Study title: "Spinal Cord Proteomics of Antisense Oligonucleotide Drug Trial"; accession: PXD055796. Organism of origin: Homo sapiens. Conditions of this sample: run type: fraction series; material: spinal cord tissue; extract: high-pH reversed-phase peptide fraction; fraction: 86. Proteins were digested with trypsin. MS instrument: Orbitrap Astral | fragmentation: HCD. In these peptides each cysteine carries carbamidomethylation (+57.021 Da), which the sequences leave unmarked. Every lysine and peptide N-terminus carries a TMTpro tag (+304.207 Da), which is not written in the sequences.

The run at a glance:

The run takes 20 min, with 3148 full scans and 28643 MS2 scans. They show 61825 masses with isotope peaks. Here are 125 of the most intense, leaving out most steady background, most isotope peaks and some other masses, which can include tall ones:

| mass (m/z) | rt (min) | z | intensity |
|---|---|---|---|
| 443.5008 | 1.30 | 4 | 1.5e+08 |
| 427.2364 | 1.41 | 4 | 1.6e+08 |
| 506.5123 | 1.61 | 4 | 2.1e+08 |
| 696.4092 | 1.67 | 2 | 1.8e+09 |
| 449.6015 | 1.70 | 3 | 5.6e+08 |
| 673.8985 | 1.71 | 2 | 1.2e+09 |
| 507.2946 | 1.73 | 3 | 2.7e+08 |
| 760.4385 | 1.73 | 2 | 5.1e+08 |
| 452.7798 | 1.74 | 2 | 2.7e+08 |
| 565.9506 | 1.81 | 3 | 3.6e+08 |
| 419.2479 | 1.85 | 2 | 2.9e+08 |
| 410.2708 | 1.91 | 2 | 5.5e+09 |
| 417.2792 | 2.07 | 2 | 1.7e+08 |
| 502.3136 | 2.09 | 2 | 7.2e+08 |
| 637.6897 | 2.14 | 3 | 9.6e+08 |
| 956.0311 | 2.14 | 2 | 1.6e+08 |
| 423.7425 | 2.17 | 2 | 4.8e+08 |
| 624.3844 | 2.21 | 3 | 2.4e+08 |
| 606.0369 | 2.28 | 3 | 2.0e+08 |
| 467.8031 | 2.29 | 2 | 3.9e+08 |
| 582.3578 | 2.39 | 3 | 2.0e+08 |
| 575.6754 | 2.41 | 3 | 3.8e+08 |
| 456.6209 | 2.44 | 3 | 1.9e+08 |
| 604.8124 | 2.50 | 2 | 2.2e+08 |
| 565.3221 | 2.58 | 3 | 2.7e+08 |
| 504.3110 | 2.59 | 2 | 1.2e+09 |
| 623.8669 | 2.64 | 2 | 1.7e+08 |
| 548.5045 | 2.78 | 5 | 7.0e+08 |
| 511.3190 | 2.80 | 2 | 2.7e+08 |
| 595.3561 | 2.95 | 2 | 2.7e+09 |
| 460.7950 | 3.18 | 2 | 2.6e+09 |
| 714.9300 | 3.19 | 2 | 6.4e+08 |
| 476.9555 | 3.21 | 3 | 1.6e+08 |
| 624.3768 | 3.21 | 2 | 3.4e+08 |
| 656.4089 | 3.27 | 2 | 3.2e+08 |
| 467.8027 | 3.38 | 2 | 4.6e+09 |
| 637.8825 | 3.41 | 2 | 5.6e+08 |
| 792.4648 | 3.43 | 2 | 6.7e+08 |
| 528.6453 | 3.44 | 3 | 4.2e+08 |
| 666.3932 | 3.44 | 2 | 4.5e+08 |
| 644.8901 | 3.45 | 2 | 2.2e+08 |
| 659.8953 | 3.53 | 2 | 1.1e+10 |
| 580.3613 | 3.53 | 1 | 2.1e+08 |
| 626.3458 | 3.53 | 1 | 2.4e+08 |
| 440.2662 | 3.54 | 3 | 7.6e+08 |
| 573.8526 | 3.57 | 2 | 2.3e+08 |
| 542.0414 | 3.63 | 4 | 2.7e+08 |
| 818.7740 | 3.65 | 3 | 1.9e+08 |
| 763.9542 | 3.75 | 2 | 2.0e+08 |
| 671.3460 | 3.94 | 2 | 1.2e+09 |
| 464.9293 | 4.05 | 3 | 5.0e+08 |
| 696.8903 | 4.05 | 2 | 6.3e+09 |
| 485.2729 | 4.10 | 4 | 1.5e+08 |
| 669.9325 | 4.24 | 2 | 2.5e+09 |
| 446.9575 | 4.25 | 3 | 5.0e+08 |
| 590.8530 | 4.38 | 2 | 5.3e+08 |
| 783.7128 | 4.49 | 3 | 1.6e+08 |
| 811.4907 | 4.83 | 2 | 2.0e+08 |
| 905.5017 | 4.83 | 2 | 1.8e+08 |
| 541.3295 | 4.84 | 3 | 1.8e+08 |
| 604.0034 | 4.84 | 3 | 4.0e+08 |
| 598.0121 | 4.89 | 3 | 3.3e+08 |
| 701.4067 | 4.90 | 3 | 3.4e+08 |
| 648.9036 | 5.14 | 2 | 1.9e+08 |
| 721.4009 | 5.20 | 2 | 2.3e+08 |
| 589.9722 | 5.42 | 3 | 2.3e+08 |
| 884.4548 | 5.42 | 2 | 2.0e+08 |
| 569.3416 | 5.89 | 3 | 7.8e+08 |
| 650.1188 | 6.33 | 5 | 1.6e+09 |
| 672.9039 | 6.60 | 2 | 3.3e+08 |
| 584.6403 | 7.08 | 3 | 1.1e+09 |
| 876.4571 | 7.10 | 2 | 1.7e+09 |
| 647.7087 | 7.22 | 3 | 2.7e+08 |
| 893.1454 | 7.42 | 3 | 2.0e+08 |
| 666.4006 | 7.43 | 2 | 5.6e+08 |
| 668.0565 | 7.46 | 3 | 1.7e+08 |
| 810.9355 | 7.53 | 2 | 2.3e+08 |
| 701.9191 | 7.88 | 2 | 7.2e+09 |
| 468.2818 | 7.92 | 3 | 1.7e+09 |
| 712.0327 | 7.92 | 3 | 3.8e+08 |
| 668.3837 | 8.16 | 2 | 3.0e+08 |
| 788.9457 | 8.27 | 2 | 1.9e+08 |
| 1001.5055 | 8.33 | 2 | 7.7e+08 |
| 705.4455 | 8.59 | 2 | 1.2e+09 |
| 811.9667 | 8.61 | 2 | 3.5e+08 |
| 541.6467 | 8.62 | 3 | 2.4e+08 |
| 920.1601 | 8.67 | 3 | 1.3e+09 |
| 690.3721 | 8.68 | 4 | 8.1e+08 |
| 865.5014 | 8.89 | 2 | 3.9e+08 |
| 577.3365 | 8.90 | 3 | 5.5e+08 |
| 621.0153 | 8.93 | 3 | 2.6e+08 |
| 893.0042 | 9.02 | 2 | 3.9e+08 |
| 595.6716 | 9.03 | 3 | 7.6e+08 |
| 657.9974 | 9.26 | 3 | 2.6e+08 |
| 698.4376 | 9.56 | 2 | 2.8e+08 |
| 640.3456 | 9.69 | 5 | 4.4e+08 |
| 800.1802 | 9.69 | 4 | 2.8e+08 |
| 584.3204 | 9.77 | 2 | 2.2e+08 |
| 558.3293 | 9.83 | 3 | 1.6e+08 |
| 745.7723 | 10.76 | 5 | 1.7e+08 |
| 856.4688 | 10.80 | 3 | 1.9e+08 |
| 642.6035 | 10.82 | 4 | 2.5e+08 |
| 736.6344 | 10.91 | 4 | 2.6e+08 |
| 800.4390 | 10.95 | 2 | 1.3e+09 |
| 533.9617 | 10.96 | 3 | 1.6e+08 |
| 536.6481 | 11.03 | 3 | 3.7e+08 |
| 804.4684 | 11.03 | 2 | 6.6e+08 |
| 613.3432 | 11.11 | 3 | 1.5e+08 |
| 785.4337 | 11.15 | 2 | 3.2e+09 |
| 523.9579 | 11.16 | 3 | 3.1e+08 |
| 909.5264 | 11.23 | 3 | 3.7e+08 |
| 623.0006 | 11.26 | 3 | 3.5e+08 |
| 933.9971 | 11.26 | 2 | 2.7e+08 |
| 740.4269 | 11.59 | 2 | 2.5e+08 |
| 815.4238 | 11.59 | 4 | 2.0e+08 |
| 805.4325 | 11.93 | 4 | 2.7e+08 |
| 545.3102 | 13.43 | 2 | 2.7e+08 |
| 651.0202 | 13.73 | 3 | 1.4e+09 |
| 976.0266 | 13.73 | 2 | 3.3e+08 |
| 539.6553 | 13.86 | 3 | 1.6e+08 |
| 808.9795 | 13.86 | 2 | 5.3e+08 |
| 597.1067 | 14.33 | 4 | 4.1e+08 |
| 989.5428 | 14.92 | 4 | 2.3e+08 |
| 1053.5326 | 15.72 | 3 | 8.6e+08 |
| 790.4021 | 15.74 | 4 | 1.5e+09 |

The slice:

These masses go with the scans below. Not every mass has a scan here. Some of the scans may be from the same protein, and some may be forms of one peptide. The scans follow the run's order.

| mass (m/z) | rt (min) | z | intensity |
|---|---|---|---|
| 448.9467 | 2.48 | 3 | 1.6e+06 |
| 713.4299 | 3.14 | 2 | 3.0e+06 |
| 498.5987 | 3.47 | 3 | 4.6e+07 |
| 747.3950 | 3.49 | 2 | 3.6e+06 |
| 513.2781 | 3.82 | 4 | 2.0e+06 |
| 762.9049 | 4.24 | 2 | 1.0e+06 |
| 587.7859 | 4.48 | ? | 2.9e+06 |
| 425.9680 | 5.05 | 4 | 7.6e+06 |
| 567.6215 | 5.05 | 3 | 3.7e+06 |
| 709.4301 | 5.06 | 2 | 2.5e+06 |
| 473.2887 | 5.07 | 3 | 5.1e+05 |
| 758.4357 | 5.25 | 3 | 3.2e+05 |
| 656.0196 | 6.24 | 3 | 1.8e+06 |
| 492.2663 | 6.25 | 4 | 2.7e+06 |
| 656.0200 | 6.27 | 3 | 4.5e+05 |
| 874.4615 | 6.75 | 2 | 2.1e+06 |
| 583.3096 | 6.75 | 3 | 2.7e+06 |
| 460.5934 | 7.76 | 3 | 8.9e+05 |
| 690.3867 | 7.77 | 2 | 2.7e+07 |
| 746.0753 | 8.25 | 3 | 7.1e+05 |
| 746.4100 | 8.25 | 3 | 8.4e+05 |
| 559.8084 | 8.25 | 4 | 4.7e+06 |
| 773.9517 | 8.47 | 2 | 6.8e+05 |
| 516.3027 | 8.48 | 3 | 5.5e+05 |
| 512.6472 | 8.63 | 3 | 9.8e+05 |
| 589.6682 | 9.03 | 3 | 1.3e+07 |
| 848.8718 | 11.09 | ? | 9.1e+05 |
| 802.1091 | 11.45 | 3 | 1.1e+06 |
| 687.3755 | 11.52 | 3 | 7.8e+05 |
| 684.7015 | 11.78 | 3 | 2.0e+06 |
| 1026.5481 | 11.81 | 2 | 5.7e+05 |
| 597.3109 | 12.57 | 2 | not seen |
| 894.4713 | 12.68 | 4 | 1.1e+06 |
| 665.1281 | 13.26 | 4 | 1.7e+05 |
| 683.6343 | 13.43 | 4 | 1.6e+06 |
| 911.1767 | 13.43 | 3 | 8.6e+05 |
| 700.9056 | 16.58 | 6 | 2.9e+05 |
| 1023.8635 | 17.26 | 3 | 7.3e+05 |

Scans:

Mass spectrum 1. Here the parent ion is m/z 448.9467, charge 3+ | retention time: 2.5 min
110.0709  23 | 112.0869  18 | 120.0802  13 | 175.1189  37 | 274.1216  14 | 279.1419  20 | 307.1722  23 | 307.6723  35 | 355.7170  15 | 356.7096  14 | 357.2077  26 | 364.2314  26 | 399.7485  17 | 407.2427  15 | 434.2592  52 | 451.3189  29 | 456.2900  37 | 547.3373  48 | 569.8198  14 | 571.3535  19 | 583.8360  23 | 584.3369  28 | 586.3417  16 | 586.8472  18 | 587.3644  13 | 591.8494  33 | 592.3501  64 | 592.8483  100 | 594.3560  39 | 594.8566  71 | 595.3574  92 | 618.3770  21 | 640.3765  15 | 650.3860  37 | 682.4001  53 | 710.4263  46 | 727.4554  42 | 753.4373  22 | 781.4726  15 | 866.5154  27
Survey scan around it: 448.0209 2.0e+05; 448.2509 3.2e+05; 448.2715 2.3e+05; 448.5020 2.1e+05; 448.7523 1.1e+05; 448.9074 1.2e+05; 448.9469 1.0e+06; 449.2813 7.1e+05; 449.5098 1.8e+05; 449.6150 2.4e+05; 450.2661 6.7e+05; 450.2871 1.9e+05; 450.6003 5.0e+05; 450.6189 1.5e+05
Peaks accounted for: no assignments
Assignment: none found

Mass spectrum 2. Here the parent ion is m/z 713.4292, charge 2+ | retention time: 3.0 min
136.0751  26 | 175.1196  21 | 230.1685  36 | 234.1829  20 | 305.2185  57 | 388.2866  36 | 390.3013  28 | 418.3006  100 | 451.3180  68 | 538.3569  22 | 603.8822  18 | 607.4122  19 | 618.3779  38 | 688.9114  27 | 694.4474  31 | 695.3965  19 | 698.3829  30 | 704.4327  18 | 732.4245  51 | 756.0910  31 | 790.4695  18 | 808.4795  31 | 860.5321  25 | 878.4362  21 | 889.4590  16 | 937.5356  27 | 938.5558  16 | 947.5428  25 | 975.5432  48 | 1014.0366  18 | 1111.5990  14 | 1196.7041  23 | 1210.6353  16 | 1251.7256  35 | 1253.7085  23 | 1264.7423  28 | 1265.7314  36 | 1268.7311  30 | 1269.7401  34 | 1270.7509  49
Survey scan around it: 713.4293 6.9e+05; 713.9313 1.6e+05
Peaks accounted for: 390.3013 a1 | 418.3006 b1 | 451.3180 y1 | 607.4122 y3 | 618.3779 b3 | 694.4474 y4 | 704.4327 precursor-H2O(2+) | 732.4245 b4 | 790.4695 y5-H2O | 808.4795 y5 | 937.5356 y6 | 975.5432 b7
Assignment: LAENSGVK
Assignment confidence: 99%

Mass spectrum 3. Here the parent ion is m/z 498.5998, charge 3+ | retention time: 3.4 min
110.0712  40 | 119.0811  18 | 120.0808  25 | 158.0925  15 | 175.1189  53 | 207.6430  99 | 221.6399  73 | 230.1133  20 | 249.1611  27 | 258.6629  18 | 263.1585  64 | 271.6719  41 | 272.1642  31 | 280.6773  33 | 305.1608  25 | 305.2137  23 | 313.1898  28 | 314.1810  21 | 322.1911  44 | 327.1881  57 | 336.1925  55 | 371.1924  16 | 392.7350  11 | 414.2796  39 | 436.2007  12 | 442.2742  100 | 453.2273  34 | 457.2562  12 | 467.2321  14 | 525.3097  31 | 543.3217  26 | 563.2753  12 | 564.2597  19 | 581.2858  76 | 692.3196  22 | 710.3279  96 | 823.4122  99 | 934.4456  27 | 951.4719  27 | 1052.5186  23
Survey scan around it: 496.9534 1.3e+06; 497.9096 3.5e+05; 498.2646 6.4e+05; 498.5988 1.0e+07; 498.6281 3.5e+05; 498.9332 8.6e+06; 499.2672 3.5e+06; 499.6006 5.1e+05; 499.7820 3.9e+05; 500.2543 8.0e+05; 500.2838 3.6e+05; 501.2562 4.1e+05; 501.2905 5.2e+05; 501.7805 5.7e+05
Peaks accounted for: 110.0712 imm. H | 120.0808 imm. F | 158.0925 y1-NH3 | 175.1189 y1 | 221.6399 b1(2+) | 230.1133 internal TQ | 263.1585 b2-H2O(2+) | 272.1642 b2(2+) | 305.1608 y2-NH3 | 305.2137 whole tag | 327.1881 b3-H2O(2+) | 336.1925 b3(2+) | 371.1924 internal QLE | 392.7350 b4(2+) | 414.2796 a1 | 436.2007 y3-NH3 | 442.2742 b1 | 453.2273 y3 | 457.2562 b5(2+) | 467.2321 y7-H2O(2+) | 525.3097 b2-H2O | 543.3217 b2 | 563.2753 y4-H2O | 564.2597 y4-NH3 | 581.2858 y4 | 692.3196 y5-H2O | 710.3279 y5 | 823.4122 y6 | 934.4456 y7-NH3 | 951.4719 y7 | 1052.5186 y8
Assignment: HTQLEQMFR
Assignment confidence: 99%

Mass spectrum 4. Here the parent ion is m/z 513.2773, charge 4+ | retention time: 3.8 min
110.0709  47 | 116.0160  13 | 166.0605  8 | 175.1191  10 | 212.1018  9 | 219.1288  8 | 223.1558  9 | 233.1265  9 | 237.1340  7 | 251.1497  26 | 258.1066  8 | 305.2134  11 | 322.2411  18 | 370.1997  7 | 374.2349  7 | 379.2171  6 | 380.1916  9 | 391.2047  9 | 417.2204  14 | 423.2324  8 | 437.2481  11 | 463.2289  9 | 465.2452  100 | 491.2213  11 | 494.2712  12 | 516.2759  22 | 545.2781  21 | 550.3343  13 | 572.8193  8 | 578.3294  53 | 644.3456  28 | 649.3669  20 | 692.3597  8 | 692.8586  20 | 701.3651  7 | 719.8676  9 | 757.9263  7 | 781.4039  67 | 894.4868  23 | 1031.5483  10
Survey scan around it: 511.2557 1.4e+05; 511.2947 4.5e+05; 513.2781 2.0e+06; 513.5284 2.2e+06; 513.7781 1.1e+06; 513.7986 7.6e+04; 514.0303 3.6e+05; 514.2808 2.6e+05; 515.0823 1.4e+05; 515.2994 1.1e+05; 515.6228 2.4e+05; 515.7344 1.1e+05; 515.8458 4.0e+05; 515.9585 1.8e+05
Peaks accounted for: 110.0709 imm. H | 175.1191 y1 | 223.1558 internal LH-CO | 237.1340 internal HV | 251.1497 internal LH | 258.1066 internal QE | 305.2134 whole tag | 380.1916 internal ELH | 391.2047 y6(2+) | 417.2204 y3 | 437.2481 a1 | 465.2452 b1 | 516.2759 y8(2+) | 545.2781 y4 | 550.3343 a2 | 572.8193 y9(2+) | 578.3294 b2 | 644.3456 y5 | 649.3669 b3 | 692.3597 y11-H2O(2+) | 692.8586 y11-NH3(2+) | 701.3651 y11(2+) | 781.4039 y6 | 894.4868 y7 | 1031.5483 y8
Assignment: CLAQELHLHVQQNR
Assignment confidence: 99%

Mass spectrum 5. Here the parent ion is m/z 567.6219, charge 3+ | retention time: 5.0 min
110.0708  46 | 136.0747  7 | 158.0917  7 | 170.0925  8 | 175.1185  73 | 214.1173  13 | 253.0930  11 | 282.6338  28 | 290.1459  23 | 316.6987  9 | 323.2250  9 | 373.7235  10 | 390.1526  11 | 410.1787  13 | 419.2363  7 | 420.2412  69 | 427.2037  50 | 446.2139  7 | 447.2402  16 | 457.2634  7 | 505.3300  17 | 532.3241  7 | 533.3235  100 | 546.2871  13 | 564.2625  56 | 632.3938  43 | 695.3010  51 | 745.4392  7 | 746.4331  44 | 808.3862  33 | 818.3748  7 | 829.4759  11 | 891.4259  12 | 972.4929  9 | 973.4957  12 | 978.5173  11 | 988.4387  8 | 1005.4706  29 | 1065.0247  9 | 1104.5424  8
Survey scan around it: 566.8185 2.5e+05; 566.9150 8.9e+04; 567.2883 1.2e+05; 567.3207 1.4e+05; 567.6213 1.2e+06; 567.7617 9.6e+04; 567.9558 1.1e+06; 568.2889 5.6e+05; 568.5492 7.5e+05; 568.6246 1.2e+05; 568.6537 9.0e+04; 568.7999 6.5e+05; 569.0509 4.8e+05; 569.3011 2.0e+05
Peaks accounted for: 110.0708 imm. H | 158.0917 y1-NH3 | 175.1185 y1 | 214.1173 internal VN | 253.0930 internal HD | 282.6338 y4(2+) | 290.1459 y2 | 390.1526 internal HHD | 410.1787 y3-NH3 | 420.2412 b1 | 427.2037 y3 | 505.3300 a2 | 533.3235 b2 | 546.2871 precursor-CH4SO(3+) | 564.2625 y4 | 632.3938 b3 | 695.3010 y5 | 746.4331 b4 | 808.3862 y6 | 829.4759 b5-CH4SO | 891.4259 y7-CH4SO | 1005.4706 y8-CH4SO
Assignment: DIVNM[Oxidation]LMHHDR
Assignment confidence: 99%

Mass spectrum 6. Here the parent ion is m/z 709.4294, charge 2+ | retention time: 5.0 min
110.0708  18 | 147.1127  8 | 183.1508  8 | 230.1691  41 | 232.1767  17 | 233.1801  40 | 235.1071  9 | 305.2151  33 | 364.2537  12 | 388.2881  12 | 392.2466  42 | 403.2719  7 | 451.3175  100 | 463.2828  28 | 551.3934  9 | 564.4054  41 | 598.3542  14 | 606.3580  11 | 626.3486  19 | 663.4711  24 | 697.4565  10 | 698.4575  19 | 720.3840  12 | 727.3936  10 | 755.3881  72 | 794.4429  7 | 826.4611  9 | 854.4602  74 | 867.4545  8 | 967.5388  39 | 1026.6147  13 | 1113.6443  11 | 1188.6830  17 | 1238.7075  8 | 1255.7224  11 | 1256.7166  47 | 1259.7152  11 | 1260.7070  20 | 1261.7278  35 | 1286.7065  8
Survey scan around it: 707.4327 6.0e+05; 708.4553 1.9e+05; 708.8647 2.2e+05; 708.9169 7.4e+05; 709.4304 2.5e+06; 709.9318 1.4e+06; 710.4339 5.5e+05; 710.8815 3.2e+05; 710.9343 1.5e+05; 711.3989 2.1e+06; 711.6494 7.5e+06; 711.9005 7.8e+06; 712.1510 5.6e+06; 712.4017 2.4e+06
Peaks accounted for: 235.1071 internal AY | 305.2151 whole tag | 364.2537 a1 | 392.2466 b1 | 451.3175 y1 | 463.2828 b2 | 564.4054 y2 | 598.3542 a3 | 626.3486 b3 | 663.4711 y3 | 727.3936 a4 | 755.3881 b4 | 826.4611 a5 | 854.4602 b5 | 967.5388 b6 | 1026.6147 y6
Assignment: SAYEVIK
Assignment confidence: 99%

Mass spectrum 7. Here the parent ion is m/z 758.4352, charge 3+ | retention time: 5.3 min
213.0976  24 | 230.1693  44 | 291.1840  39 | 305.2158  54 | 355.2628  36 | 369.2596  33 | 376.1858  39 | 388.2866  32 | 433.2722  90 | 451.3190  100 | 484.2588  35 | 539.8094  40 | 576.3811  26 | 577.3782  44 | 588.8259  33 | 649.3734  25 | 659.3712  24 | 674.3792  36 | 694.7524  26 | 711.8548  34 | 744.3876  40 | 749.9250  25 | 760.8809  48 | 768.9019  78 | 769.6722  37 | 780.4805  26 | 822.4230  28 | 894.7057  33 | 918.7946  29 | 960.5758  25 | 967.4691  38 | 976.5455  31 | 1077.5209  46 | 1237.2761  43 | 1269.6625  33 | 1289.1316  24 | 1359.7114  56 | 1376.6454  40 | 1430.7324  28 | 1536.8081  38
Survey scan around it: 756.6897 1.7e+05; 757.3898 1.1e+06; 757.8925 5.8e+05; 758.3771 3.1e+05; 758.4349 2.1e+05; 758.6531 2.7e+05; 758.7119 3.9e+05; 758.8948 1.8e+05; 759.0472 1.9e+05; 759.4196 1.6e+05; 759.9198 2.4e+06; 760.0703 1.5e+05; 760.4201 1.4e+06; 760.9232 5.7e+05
Peaks accounted for: 305.2158 whole tag | 369.2596 b1(2+) | 451.3190 y1 | 711.8548 y10-NH3(2+) | 768.9019 y11(2+) | 780.4805 y4 | 1536.8081 y11
Assignment: KPPGENDFDTIK
Assignment confidence: 90%

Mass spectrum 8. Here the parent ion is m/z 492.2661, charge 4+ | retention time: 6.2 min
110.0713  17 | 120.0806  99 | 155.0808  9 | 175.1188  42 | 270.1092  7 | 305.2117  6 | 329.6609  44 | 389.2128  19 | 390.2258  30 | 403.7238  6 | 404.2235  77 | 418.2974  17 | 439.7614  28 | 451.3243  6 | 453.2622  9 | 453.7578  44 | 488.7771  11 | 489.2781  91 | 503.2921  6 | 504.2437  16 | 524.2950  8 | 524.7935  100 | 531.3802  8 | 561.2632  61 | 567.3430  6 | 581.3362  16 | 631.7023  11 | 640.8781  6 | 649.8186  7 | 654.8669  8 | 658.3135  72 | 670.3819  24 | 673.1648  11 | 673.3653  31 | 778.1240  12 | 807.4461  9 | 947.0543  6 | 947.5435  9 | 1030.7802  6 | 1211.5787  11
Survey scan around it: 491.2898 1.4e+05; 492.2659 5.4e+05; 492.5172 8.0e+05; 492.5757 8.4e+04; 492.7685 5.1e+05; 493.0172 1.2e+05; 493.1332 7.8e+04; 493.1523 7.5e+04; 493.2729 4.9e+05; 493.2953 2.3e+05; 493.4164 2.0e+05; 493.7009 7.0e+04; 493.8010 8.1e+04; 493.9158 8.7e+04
Peaks accounted for: 110.0713 imm. H | 120.0806 imm. F | 155.0808 internal PG | 175.1188 y1 | 270.1092 internal PGD | 305.2117 whole tag | 329.6609 y6(2+) | 389.2128 y3 | 404.2235 b4(2+) | 453.7578 b5(2+) | 489.2781 b6(2+) | 504.2437 y4 | 524.7935 b7(2+) | 561.2632 y5 | 581.3362 b8(2+) | 654.8669 b9(2+) | 658.3135 y6 | 670.3819 b3 | 807.4461 b4
Assignment: HLDHVAALFPGDVDR
Assignment confidence: 98%

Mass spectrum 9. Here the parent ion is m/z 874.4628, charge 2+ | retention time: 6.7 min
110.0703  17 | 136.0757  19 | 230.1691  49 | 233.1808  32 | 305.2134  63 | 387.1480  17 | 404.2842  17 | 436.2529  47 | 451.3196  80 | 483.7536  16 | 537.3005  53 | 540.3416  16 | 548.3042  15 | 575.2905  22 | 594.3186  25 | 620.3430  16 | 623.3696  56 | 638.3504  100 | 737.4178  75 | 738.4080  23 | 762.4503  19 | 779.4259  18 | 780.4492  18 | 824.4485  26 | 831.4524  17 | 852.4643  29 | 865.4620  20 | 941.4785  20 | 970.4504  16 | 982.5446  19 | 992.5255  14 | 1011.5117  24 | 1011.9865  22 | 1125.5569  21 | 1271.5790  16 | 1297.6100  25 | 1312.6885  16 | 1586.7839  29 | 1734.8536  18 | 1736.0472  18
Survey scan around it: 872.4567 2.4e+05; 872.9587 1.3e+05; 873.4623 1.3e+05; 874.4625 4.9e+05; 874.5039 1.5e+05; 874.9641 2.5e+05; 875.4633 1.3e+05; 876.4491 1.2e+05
Peaks accounted for: 305.2134 whole tag | 436.2529 b1 | 451.3196 y1 | 537.3005 b2 | 620.3430 b3-H2O | 623.3696 y3 | 638.3504 b3 | 737.4178 b4 | 738.4080 y4 | 824.4485 b5 | 865.4620 precursor-H2O(2+) | 992.5255 b6-H2O | 1011.5117 y6 | 1125.5569 b7 | 1297.6100 b9 | 1312.6885 y9
Assignment: MTTVSWDGDK
Assignment confidence: 99%

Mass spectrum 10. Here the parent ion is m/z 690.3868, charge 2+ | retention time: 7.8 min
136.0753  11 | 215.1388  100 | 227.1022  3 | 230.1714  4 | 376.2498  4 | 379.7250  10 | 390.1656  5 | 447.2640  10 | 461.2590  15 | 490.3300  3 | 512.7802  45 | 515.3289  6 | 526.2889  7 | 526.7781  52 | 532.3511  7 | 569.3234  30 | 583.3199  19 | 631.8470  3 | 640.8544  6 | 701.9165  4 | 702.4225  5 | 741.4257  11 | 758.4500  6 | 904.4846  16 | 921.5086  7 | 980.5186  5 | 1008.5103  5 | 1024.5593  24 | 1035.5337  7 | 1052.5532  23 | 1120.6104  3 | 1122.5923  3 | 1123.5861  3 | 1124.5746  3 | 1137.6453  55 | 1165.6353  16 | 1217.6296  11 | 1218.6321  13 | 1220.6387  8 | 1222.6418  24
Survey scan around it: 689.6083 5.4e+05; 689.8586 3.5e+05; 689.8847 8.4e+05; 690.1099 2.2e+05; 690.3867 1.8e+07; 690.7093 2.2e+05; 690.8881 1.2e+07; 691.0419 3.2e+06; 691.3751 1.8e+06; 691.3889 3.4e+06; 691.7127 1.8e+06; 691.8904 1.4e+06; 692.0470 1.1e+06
Peaks accounted for: 136.0753 imm. Y | 215.1388 y2 | 227.1022 internal PE | 376.2498 b1 | 379.7250 b4(2+) | 390.1656 internal PEY | 461.2590 b5(2+) | 515.3289 b2-NH3 | 526.7781 b6(2+) | 532.3511 b2 | 583.3199 b7(2+) | 631.8470 b8(2+) | 741.4257 b4-NH3 | 758.4500 b4 | 904.4846 b5-NH3 | 921.5086 b5 | 1024.5593 a6 | 1052.5532 b6 | 1137.6453 a7 | 1165.6353 b7
Assignment: ARPEYMLPV
Assignment confidence: 99%

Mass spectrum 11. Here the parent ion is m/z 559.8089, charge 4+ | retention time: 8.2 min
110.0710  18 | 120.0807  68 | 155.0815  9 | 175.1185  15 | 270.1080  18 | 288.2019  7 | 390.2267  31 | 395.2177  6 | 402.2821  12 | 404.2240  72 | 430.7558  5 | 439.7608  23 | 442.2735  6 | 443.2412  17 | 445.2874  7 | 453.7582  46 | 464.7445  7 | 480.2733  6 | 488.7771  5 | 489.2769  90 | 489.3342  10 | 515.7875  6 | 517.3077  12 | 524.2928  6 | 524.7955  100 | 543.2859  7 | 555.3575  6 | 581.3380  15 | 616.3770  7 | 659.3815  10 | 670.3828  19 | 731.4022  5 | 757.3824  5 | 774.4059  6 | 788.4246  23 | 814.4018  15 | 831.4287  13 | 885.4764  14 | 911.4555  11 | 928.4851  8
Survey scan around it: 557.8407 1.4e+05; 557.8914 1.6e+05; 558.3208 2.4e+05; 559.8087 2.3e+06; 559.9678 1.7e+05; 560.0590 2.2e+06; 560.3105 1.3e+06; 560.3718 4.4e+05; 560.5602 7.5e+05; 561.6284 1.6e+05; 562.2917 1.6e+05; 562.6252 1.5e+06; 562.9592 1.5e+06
Against scan 8, the neutral mass is about 270.17 Da heavier. The peaks in common include scan 8's b3, b4(2+), b5(2+), b6(2+), b7(2+), b8(2+) and y1. Moved by the same mass, divided by the ion's charge: that scan's y3 to 659.3815 (y5 here), y4 to 774.4059 (y6 here), y5 to 831.4287 (y7 here), y6 to 928.4851 (y8 here), y6(2+) to 464.7445 (y8(2+) here).
Peaks accounted for: 110.0710 imm. H | 120.0807 imm. F | 155.0815 internal PG | 175.1185 y1 | 270.1080 internal PGD | 288.2019 y2 | 395.2177 b4-H2O(2+) | 404.2240 b4(2+) | 442.2735 b1 | 445.2874 y3 | 453.7582 b5(2+) | 464.7445 y8(2+) | 480.2733 b6-H2O(2+) | 489.2769 b6(2+) | 515.7875 b7-H2O(2+) | 524.7955 b7(2+) | 543.2859 y4-NH3 | 555.3575 b2 | 581.3380 b8(2+) | 659.3815 y5 | 670.3828 b3 | 757.3824 y6-NH3 | 774.4059 y6 | 814.4018 y7-NH3 | 831.4287 y7 | 911.4555 y8-NH3 | 928.4851 y8
Assignment: HLDHVAALFPGDVDR[Deamidated]LR
Assignment confidence: 90%

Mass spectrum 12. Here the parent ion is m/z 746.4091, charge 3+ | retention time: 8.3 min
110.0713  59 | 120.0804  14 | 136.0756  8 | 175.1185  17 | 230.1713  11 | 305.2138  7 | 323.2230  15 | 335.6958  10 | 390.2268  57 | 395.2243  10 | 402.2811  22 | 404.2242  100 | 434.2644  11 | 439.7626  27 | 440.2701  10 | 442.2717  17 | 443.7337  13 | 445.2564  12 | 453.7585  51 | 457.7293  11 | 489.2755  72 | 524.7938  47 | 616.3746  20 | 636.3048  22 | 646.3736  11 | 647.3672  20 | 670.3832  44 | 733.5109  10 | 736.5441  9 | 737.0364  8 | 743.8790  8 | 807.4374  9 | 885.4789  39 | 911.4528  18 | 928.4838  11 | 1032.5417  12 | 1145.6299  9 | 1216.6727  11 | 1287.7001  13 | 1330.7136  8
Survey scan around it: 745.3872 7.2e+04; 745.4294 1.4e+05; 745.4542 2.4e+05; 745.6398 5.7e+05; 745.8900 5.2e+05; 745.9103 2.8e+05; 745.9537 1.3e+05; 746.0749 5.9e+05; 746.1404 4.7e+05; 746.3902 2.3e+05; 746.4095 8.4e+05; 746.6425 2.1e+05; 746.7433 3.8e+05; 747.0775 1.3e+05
Peaks accounted for: 110.0713 imm. H | 120.0804 imm. F | 175.1185 y1 | 305.2138 whole tag | 335.6958 b3(2+) | 404.2242 b4(2+) | 442.2717 b1 | 453.7585 b5(2+) | 489.2755 b6(2+) | 524.7938 b7(2+) | 670.3832 b3 | 807.4374 b4
Assignment: HLDHVAALFPGDVDRLR picked at isotope +2
Assignment confidence: 60%

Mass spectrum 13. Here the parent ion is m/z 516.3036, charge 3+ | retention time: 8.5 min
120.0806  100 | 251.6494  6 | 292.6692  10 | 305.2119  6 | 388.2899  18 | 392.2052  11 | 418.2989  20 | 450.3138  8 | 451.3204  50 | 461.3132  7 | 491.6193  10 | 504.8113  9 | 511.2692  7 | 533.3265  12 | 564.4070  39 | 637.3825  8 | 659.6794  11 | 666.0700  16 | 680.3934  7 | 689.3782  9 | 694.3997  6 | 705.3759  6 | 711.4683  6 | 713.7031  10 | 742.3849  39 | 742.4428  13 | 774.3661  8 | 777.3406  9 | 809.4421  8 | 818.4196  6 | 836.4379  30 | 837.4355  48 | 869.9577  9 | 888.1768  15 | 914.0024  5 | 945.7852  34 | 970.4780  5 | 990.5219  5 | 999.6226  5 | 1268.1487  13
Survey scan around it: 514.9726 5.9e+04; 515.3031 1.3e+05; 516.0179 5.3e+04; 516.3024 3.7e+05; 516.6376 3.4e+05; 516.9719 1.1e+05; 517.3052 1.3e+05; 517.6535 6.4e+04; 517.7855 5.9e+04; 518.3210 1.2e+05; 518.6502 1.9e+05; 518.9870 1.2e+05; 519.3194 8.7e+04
Peaks accounted for: 120.0806 imm. F | 418.2989 b1 | 451.3204 y1 | 533.3265 b2 | 564.4070 y2 | 689.3782 b4-H2O | 711.4683 y3 | 818.4196 b5-H2O | 836.4379 b5
Assignment: LDSSEFLK
Assignment confidence: 98%

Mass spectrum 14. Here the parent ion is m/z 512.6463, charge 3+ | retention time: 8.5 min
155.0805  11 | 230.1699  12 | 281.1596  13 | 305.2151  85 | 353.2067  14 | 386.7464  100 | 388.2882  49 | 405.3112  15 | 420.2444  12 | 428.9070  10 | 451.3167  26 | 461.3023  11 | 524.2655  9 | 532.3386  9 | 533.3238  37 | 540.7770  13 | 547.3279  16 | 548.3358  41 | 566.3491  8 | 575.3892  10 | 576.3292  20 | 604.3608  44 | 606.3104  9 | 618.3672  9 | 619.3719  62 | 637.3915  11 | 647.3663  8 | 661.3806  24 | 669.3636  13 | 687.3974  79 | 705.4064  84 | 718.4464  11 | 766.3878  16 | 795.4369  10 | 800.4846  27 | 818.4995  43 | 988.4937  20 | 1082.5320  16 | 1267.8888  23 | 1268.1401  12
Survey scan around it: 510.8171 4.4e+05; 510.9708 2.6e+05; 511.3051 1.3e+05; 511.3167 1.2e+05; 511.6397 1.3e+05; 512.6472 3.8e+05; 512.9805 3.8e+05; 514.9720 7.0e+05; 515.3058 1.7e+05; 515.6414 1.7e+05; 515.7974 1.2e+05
Peaks accounted for: no assignments
Assignment: unidentified

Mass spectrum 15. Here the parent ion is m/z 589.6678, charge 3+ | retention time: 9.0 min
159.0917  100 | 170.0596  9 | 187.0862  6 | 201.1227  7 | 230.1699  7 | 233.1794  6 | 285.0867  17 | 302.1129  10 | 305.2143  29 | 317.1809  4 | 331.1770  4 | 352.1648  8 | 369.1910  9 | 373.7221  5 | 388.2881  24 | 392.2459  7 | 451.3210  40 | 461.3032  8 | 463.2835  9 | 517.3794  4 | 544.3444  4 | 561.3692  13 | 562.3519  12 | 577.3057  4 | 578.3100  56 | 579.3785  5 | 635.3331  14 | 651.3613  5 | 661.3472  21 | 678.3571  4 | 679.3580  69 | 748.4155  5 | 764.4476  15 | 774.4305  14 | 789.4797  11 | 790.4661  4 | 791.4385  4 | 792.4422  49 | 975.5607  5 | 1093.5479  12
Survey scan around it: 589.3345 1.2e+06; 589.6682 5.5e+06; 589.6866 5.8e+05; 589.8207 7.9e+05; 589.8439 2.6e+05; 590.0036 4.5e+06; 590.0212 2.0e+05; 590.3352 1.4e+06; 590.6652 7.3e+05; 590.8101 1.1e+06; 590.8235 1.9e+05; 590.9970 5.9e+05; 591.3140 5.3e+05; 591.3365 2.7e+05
Peaks accounted for: 159.0917 imm. W | 305.2143 whole tag | 392.2459 b1 | 451.3210 y1 | 463.2835 b2 | 561.3692 y2-H2O | 562.3519 y2-NH3 | 578.3100 b3 | 579.3785 y2 | 651.3613 a4 | 661.3472 b4-H2O | 679.3580 b4 | 764.4476 a5 | 774.4305 b5-H2O | 789.4797 y4 | 792.4422 b5 | 975.5607 y5
Assignment: SADTLWD[Dehydrated]IQK
Assignment confidence: 70%

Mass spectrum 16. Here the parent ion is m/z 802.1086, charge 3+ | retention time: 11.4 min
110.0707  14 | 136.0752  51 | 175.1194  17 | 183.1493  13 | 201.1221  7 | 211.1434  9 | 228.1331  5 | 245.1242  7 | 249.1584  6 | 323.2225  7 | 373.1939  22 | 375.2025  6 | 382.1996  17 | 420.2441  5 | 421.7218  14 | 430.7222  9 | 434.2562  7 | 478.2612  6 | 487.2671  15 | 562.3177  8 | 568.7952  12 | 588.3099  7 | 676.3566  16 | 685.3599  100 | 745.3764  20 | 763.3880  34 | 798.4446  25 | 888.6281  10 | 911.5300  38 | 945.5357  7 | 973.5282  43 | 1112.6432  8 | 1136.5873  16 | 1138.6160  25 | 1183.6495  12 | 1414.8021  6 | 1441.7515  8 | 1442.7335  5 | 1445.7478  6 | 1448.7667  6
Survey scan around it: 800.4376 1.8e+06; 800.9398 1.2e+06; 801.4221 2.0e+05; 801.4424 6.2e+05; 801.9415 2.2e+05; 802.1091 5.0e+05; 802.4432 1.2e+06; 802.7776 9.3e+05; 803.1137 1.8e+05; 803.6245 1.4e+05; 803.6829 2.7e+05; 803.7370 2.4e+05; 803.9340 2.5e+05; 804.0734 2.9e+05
Peaks accounted for: 136.0752 imm. Y | 175.1194 y1 | 183.1493 internal PI-CO | 201.1221 internal IS | 211.1434 internal PI | 228.1331 internal GVA | 375.2025 y3 | 434.2562 b1 | 562.3177 b2 | 588.3099 y6 | 676.3566 b3 | 685.3599 y7 | 745.3764 b4-H2O | 763.3880 b4 | 798.4446 y8 | 911.5300 y9 | 945.5357 a6 | 973.5282 b6 | 1136.5873 b7
Assignment: EQNSPIYISRIIPGGVAER picked at isotope +1
Assignment confidence: 80%
Also possible: EQNSPIYISRIIPGGIADR picked at isotope +1 [10%]

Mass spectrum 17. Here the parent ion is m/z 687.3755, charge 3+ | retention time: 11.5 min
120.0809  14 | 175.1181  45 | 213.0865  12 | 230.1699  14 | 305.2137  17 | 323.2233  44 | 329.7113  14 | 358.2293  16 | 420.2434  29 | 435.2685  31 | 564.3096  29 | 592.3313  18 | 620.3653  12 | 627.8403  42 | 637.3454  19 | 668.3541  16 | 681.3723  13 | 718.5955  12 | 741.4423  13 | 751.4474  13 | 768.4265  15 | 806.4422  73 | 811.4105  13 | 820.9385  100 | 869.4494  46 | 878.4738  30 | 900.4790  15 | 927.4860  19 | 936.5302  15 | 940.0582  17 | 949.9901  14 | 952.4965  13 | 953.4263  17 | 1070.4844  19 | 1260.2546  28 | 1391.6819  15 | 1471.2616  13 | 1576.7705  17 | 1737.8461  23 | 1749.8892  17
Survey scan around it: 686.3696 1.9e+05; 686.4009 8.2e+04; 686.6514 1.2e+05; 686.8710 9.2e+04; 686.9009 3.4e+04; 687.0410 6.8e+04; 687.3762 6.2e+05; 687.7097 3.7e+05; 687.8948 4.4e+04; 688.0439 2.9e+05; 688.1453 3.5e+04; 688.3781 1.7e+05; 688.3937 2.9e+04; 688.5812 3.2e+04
Peaks accounted for: no assignments
Assignment: unidentified

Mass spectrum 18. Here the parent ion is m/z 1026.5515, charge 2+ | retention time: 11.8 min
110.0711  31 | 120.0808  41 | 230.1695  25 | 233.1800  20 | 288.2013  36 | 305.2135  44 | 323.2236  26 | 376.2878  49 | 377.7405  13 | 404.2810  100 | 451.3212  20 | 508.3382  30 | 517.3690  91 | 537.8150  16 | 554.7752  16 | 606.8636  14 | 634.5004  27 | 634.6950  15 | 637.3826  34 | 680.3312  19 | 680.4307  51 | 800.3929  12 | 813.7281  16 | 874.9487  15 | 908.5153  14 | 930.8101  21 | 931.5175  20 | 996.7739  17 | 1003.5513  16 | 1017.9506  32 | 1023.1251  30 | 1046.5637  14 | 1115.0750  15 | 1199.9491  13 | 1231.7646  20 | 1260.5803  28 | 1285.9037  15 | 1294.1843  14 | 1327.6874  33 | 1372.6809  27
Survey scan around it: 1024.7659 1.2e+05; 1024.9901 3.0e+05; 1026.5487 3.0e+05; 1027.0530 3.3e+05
Peaks accounted for: 120.0808 imm. F | 305.2135 whole tag | 376.2878 a1 | 404.2810 b1 | 451.3212 y1 | 508.3382 y2 | 517.3690 b2 | 637.3826 y3 | 680.4307 b3 | 931.5175 y5 | 1046.5637 y6 | 1372.6809 y9
Assignment: VLYPNDN[Deamidated]FFEGK
Assignment confidence: 95%

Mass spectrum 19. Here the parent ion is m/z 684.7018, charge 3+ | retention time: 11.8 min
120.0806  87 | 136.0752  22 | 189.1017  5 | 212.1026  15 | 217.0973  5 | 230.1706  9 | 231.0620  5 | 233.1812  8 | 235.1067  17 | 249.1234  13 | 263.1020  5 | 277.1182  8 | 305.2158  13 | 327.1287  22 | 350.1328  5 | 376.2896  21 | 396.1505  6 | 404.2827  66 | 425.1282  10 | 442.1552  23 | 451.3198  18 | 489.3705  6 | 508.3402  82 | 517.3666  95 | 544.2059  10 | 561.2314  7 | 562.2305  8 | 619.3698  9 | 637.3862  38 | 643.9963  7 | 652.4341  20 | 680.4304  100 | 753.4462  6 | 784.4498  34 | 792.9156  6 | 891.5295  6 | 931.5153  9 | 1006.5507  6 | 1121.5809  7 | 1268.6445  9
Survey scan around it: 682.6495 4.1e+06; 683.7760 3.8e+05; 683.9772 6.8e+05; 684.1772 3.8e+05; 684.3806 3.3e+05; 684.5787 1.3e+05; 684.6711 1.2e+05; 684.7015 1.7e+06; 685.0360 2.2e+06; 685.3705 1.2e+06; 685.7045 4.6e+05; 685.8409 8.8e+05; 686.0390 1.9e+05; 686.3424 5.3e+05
Same neutral mass as scan 18, at another charge and at about the same time. The peaks in common include scan 18's b1, b2, b3, y1, y2, y3 and y5.
Peaks accounted for: 120.0806 imm. F | 136.0752 imm. Y | 212.1026 internal PN | 231.0620 internal DN[Deamidated] | 235.1067 internal N[Deamidated]F-CO | 249.1234 internal FE-CO | 263.1020 internal N[Deamidated]F | 277.1182 internal FE | 305.2158 whole tag | 327.1287 internal PND | 376.2896 a1 | 404.2827 b1 | 442.1552 internal PNDN[Deamidated] | 451.3198 y1 | 489.3705 a2 | 508.3402 y2 | 517.3666 b2 | 619.3698 y3-H2O | 637.3862 y3 | 652.4341 a3 | 680.4304 b3 | 784.4498 y4 | 891.5295 b5 | 931.5153 y5 | 1006.5507 b6 | 1121.5809 b7 | 1268.6445 b8
Assignment: VLYPNDN[Deamidated]FFEGK
Assignment confidence: 99%

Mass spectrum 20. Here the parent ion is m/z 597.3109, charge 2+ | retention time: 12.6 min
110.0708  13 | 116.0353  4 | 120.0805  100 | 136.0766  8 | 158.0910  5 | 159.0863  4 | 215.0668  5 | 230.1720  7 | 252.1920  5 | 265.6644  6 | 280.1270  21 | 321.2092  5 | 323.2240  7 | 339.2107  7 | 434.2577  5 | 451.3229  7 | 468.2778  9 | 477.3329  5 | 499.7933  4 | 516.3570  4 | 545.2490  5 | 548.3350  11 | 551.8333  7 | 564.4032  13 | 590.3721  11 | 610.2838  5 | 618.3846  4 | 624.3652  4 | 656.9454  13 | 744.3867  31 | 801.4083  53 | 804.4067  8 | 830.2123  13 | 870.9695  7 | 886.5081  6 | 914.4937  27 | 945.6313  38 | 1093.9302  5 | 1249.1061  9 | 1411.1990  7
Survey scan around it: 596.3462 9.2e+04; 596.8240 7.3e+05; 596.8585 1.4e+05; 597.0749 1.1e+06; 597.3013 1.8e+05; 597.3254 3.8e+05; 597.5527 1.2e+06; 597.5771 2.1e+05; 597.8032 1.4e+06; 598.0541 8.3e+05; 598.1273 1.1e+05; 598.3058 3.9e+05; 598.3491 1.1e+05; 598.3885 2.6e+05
Peaks accounted for: 116.0353 y1-NH3 | 120.0805 imm. F | 136.0766 imm. Y | 280.1270 y2 | 468.2778 b1 | 744.3867 b3 | 801.4083 b4 | 914.4937 b5
Assignment: YEFGIFN
Assignment confidence: 85%

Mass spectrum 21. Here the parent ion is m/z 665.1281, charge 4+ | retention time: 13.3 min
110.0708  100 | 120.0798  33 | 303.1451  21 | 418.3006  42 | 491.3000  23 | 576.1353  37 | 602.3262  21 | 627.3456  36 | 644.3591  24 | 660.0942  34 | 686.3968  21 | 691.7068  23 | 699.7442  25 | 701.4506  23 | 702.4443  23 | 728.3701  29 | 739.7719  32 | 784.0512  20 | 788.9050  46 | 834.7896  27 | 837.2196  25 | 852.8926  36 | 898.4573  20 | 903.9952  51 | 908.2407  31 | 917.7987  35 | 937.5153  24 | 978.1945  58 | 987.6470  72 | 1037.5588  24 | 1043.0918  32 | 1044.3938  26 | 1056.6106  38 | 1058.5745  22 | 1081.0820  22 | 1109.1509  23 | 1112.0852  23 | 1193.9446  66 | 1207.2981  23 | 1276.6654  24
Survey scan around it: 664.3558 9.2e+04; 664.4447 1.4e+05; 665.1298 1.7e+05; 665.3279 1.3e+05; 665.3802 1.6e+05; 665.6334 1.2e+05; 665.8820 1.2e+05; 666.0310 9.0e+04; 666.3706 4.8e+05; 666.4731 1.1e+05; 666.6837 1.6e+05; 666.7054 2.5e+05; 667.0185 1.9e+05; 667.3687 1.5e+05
Peaks accounted for: no assignments
Assignment: no confident match

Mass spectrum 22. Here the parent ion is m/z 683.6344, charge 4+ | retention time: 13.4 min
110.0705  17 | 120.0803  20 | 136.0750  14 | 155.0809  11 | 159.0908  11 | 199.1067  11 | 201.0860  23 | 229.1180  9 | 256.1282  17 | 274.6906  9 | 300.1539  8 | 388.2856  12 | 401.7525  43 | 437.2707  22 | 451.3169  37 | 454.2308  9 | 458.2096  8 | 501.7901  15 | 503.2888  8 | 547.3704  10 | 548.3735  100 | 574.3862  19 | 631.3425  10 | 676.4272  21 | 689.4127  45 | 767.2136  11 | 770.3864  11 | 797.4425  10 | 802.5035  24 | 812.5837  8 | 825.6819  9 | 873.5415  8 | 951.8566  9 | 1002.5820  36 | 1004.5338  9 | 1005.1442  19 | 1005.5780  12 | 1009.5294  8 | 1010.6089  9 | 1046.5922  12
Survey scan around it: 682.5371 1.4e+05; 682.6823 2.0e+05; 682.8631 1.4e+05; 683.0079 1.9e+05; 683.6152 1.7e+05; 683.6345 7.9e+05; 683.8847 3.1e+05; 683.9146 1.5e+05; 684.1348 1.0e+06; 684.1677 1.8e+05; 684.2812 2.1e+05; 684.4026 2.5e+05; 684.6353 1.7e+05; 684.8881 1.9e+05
Peaks accounted for: 155.0809 internal PG | 199.1067 internal TP | 201.0860 internal AE | 229.1180 internal ID | 256.1282 internal PGT | 274.6906 y2(2+) | 300.1539 internal DLA | 451.3169 y1 | 454.2308 internal PGTPT | 458.2096 internal PTMGA | 503.2888 y7(2+) | 548.3735 y2 | 574.3862 b3 | 676.4272 y4 | 689.4127 b4 | 802.5035 b5 | 873.5415 b6 | 1002.5820 b7 | 1005.5780 y7
Assignment: GVIDLAEVEAVAPGTPTMGAPK
Assignment confidence: 90%

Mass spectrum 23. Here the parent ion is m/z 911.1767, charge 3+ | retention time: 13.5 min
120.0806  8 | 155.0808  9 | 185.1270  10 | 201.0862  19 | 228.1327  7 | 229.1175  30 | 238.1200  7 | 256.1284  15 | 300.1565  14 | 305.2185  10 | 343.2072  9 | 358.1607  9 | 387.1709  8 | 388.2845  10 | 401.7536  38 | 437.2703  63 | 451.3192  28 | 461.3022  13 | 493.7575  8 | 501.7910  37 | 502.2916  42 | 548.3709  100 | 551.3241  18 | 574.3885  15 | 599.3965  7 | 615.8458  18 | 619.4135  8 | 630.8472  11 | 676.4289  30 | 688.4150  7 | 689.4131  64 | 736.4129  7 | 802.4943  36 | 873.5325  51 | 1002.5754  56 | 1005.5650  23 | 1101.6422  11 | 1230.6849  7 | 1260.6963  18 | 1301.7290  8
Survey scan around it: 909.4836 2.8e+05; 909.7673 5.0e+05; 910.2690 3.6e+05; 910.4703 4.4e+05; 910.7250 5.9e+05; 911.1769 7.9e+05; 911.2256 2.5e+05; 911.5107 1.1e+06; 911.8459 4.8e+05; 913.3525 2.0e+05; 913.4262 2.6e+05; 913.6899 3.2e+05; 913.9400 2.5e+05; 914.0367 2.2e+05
Same neutral mass as scan 22, at another charge and at about the same time. Recurring here: that scan's b4, b5, b6, b7, y1, y2, y4 and y7.
Peaks accounted for: 155.0808 internal PG | 185.1270 internal LA | 201.0862 internal AE | 229.1175 internal ID | 238.1200 internal PGT-H2O | 256.1284 internal PGT | 300.1565 internal DLA | 358.1607 internal EVE | 387.1709 internal PTMG | 451.3192 y1 | 461.3022 b2 | 548.3709 y2 | 574.3885 b3 | 619.4135 y3 | 630.8472 y10(2+) | 676.4289 y4 | 689.4131 b4 | 802.4943 b5 | 873.5325 b6 | 1002.5754 b7 | 1005.5650 y7 | 1101.6422 b8 | 1230.6849 b9 | 1260.6963 y10 | 1301.7290 b10
Assignment: GVIDLAEVEAVAPGTPTMGAPK
Assignment confidence: 99%

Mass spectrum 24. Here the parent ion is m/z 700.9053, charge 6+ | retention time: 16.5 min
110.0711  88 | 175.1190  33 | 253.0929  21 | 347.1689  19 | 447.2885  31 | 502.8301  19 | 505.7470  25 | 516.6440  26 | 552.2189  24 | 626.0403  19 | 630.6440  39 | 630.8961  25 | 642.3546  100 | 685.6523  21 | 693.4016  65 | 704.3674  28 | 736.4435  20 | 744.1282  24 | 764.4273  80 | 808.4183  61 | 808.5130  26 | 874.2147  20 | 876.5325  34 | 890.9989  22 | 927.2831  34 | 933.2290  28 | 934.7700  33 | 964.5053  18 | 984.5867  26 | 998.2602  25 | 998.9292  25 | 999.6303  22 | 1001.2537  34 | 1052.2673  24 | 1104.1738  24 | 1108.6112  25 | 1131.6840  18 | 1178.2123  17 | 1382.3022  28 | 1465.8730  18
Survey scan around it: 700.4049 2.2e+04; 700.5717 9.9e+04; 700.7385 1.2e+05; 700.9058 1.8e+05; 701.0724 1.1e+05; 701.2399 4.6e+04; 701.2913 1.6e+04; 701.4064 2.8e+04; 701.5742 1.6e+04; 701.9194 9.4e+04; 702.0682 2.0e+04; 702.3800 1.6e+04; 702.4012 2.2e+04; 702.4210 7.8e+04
Peaks accounted for: 110.0711 imm. H | 175.1190 y1 | 347.1689 y3 | 447.2885 b2 | 642.3546 y6 | 764.4273 b5 | 874.2147 b16(3+) | 998.2602 b20(3+)
Assignment: AAPGYHMAKLIIKLVTSIGDVVNHDPVVGDR picked at isotope +2
Assignment confidence: 60%

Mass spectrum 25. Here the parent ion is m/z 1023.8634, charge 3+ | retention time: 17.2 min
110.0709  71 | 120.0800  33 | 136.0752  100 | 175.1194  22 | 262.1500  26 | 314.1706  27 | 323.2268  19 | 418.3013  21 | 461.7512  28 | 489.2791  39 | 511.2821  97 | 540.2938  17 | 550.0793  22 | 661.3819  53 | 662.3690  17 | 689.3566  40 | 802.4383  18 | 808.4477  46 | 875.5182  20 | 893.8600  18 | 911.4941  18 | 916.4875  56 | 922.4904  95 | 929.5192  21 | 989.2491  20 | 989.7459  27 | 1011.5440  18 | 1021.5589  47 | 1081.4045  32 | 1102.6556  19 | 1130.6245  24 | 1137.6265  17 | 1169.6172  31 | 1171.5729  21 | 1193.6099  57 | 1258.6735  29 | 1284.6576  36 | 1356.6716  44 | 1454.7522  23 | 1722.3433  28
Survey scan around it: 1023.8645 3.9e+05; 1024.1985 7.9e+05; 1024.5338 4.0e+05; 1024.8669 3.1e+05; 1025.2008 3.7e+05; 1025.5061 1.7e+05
Peaks accounted for: 120.0800 imm. F | 136.0752 imm. Y | 175.1194 y1 | 262.1500 y2 | 314.1706 internal IEA | 418.3013 b1 | 489.2791 y4 | 661.3819 b3 | 689.3566 y6 | 802.4383 y7 | 808.4477 b4 | 916.4875 y8 | 922.4904 b5 | 1021.5589 b6 | 1171.5729 y10-NH3 | 1193.6099 b8 | 1284.6576 y11-NH3 | 1356.6716 b9 | 1454.7522 y13-NH3
Assignment: LQDFNVGDYIEAVLDR[Deamidated]NLAENISR
Assignment confidence: 80%
Also possible: LQDFNVGDYIEAVLDRN[Deamidated]LAENISR [10%]

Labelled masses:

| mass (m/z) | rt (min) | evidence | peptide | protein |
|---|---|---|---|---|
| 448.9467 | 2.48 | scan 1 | unknown | - |
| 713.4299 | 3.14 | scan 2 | LAENSGVK | CCT8 |
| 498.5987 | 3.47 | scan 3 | HTQLEQMFR | SBDS |
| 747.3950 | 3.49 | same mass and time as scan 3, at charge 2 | HTQLEQMFR | SBDS |
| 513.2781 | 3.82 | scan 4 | CLAQELHLHVQQNR | SBF1 |
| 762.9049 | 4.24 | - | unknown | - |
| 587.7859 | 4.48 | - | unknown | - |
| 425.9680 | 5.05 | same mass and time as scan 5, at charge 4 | DIVNM[Oxidation]LMHHDR | PYGB (or a close relative) |
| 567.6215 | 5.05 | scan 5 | DIVNM[Oxidation]LMHHDR | PYGB (or a close relative) |
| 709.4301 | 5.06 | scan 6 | SAYEVIK | LDHB (or a close relative) |
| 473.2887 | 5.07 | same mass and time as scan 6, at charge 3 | SAYEVIK | LDHB (or a close relative) |
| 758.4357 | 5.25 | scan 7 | KPPGENDFDTIK | MAST1 |
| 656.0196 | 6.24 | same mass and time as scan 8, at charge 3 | HLDHVAALFPGDVDR | PYGB |
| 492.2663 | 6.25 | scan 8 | HLDHVAALFPGDVDR | PYGB |
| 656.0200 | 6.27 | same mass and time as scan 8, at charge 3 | HLDHVAALFPGDVDR | PYGB |
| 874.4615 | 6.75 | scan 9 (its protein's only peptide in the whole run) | MTTVSWDGDK | RBP1 (rests on one peptide) |
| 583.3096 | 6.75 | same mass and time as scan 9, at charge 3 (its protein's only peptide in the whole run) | MTTVSWDGDK | RBP1 (rests on one peptide) |
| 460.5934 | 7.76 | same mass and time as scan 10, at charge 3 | ARPEYMLPV | PYGB |
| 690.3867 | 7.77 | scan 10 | ARPEYMLPV | PYGB |
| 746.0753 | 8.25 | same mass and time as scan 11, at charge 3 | HLDHVAALFPGDVDR[Deamidated]LR | PYGB |
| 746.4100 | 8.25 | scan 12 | HLDHVAALFPGDVDRLR picked at isotope +2 (uncertain) | PYGB, if the peptide is right |
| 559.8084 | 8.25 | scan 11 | HLDHVAALFPGDVDR[Deamidated]LR | PYGB |
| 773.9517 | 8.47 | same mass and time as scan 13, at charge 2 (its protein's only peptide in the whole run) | LDSSEFLK | FSTL1 (rests on one peptide) |
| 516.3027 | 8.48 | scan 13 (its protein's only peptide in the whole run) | LDSSEFLK | FSTL1 (rests on one peptide) |
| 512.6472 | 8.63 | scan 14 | unknown | - |
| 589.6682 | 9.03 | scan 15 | SADTLWD[Dehydrated]IQK (uncertain) | LDHB, if the peptide is right |
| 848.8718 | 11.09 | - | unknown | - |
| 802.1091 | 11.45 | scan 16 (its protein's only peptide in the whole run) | EQNSPIYISRIIPGGVAER picked at isotope +1 (uncertain) | LIN7A, if the peptide is right (rests on one peptide) |
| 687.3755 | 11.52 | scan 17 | unknown | - |
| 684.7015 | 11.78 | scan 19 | VLYPNDN[Deamidated]FFEGK | PYGB (or a close relative) |
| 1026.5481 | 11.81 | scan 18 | VLYPNDN[Deamidated]FFEGK | PYGB (or a close relative) |
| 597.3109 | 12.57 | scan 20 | YEFGIFN | PYGB (or a close relative) |
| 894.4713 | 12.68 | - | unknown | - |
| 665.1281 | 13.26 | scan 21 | unknown | - |
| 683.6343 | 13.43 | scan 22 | GVIDLAEVEAVAPGTPTMGAPK | SBF1 |
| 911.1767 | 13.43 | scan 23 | GVIDLAEVEAVAPGTPTMGAPK | SBF1 |
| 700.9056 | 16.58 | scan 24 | AAPGYHMAKLIIKLVTSIGDVVNHDPVVGDR picked at isotope +2 (uncertain) | PYGB, if the peptide is right |
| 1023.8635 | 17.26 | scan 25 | LQDFNVGDYIEAVLDR[Deamidated]NLAENISR (site uncertain) | PYGB |

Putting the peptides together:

- Scans 4, 22 and 23: 2 peptides of Myotubularin-related protein 5 (SBF1, O95248). These scans cover residues 601-614 and 1806-1827 of its 1868 residues.
- Scans 5, 8, 10, 11, 18, 19, 20 and 25: 7 peptides of Glycogen phosphorylase, brain form (PYGB, P11216). These scans cover residues 162-168, 193-201, 255-290, 411-427 and 761-771 of its 843 residues. 3 of the peptides could also come from a close relative. Scans 12 and 24 may belong here too.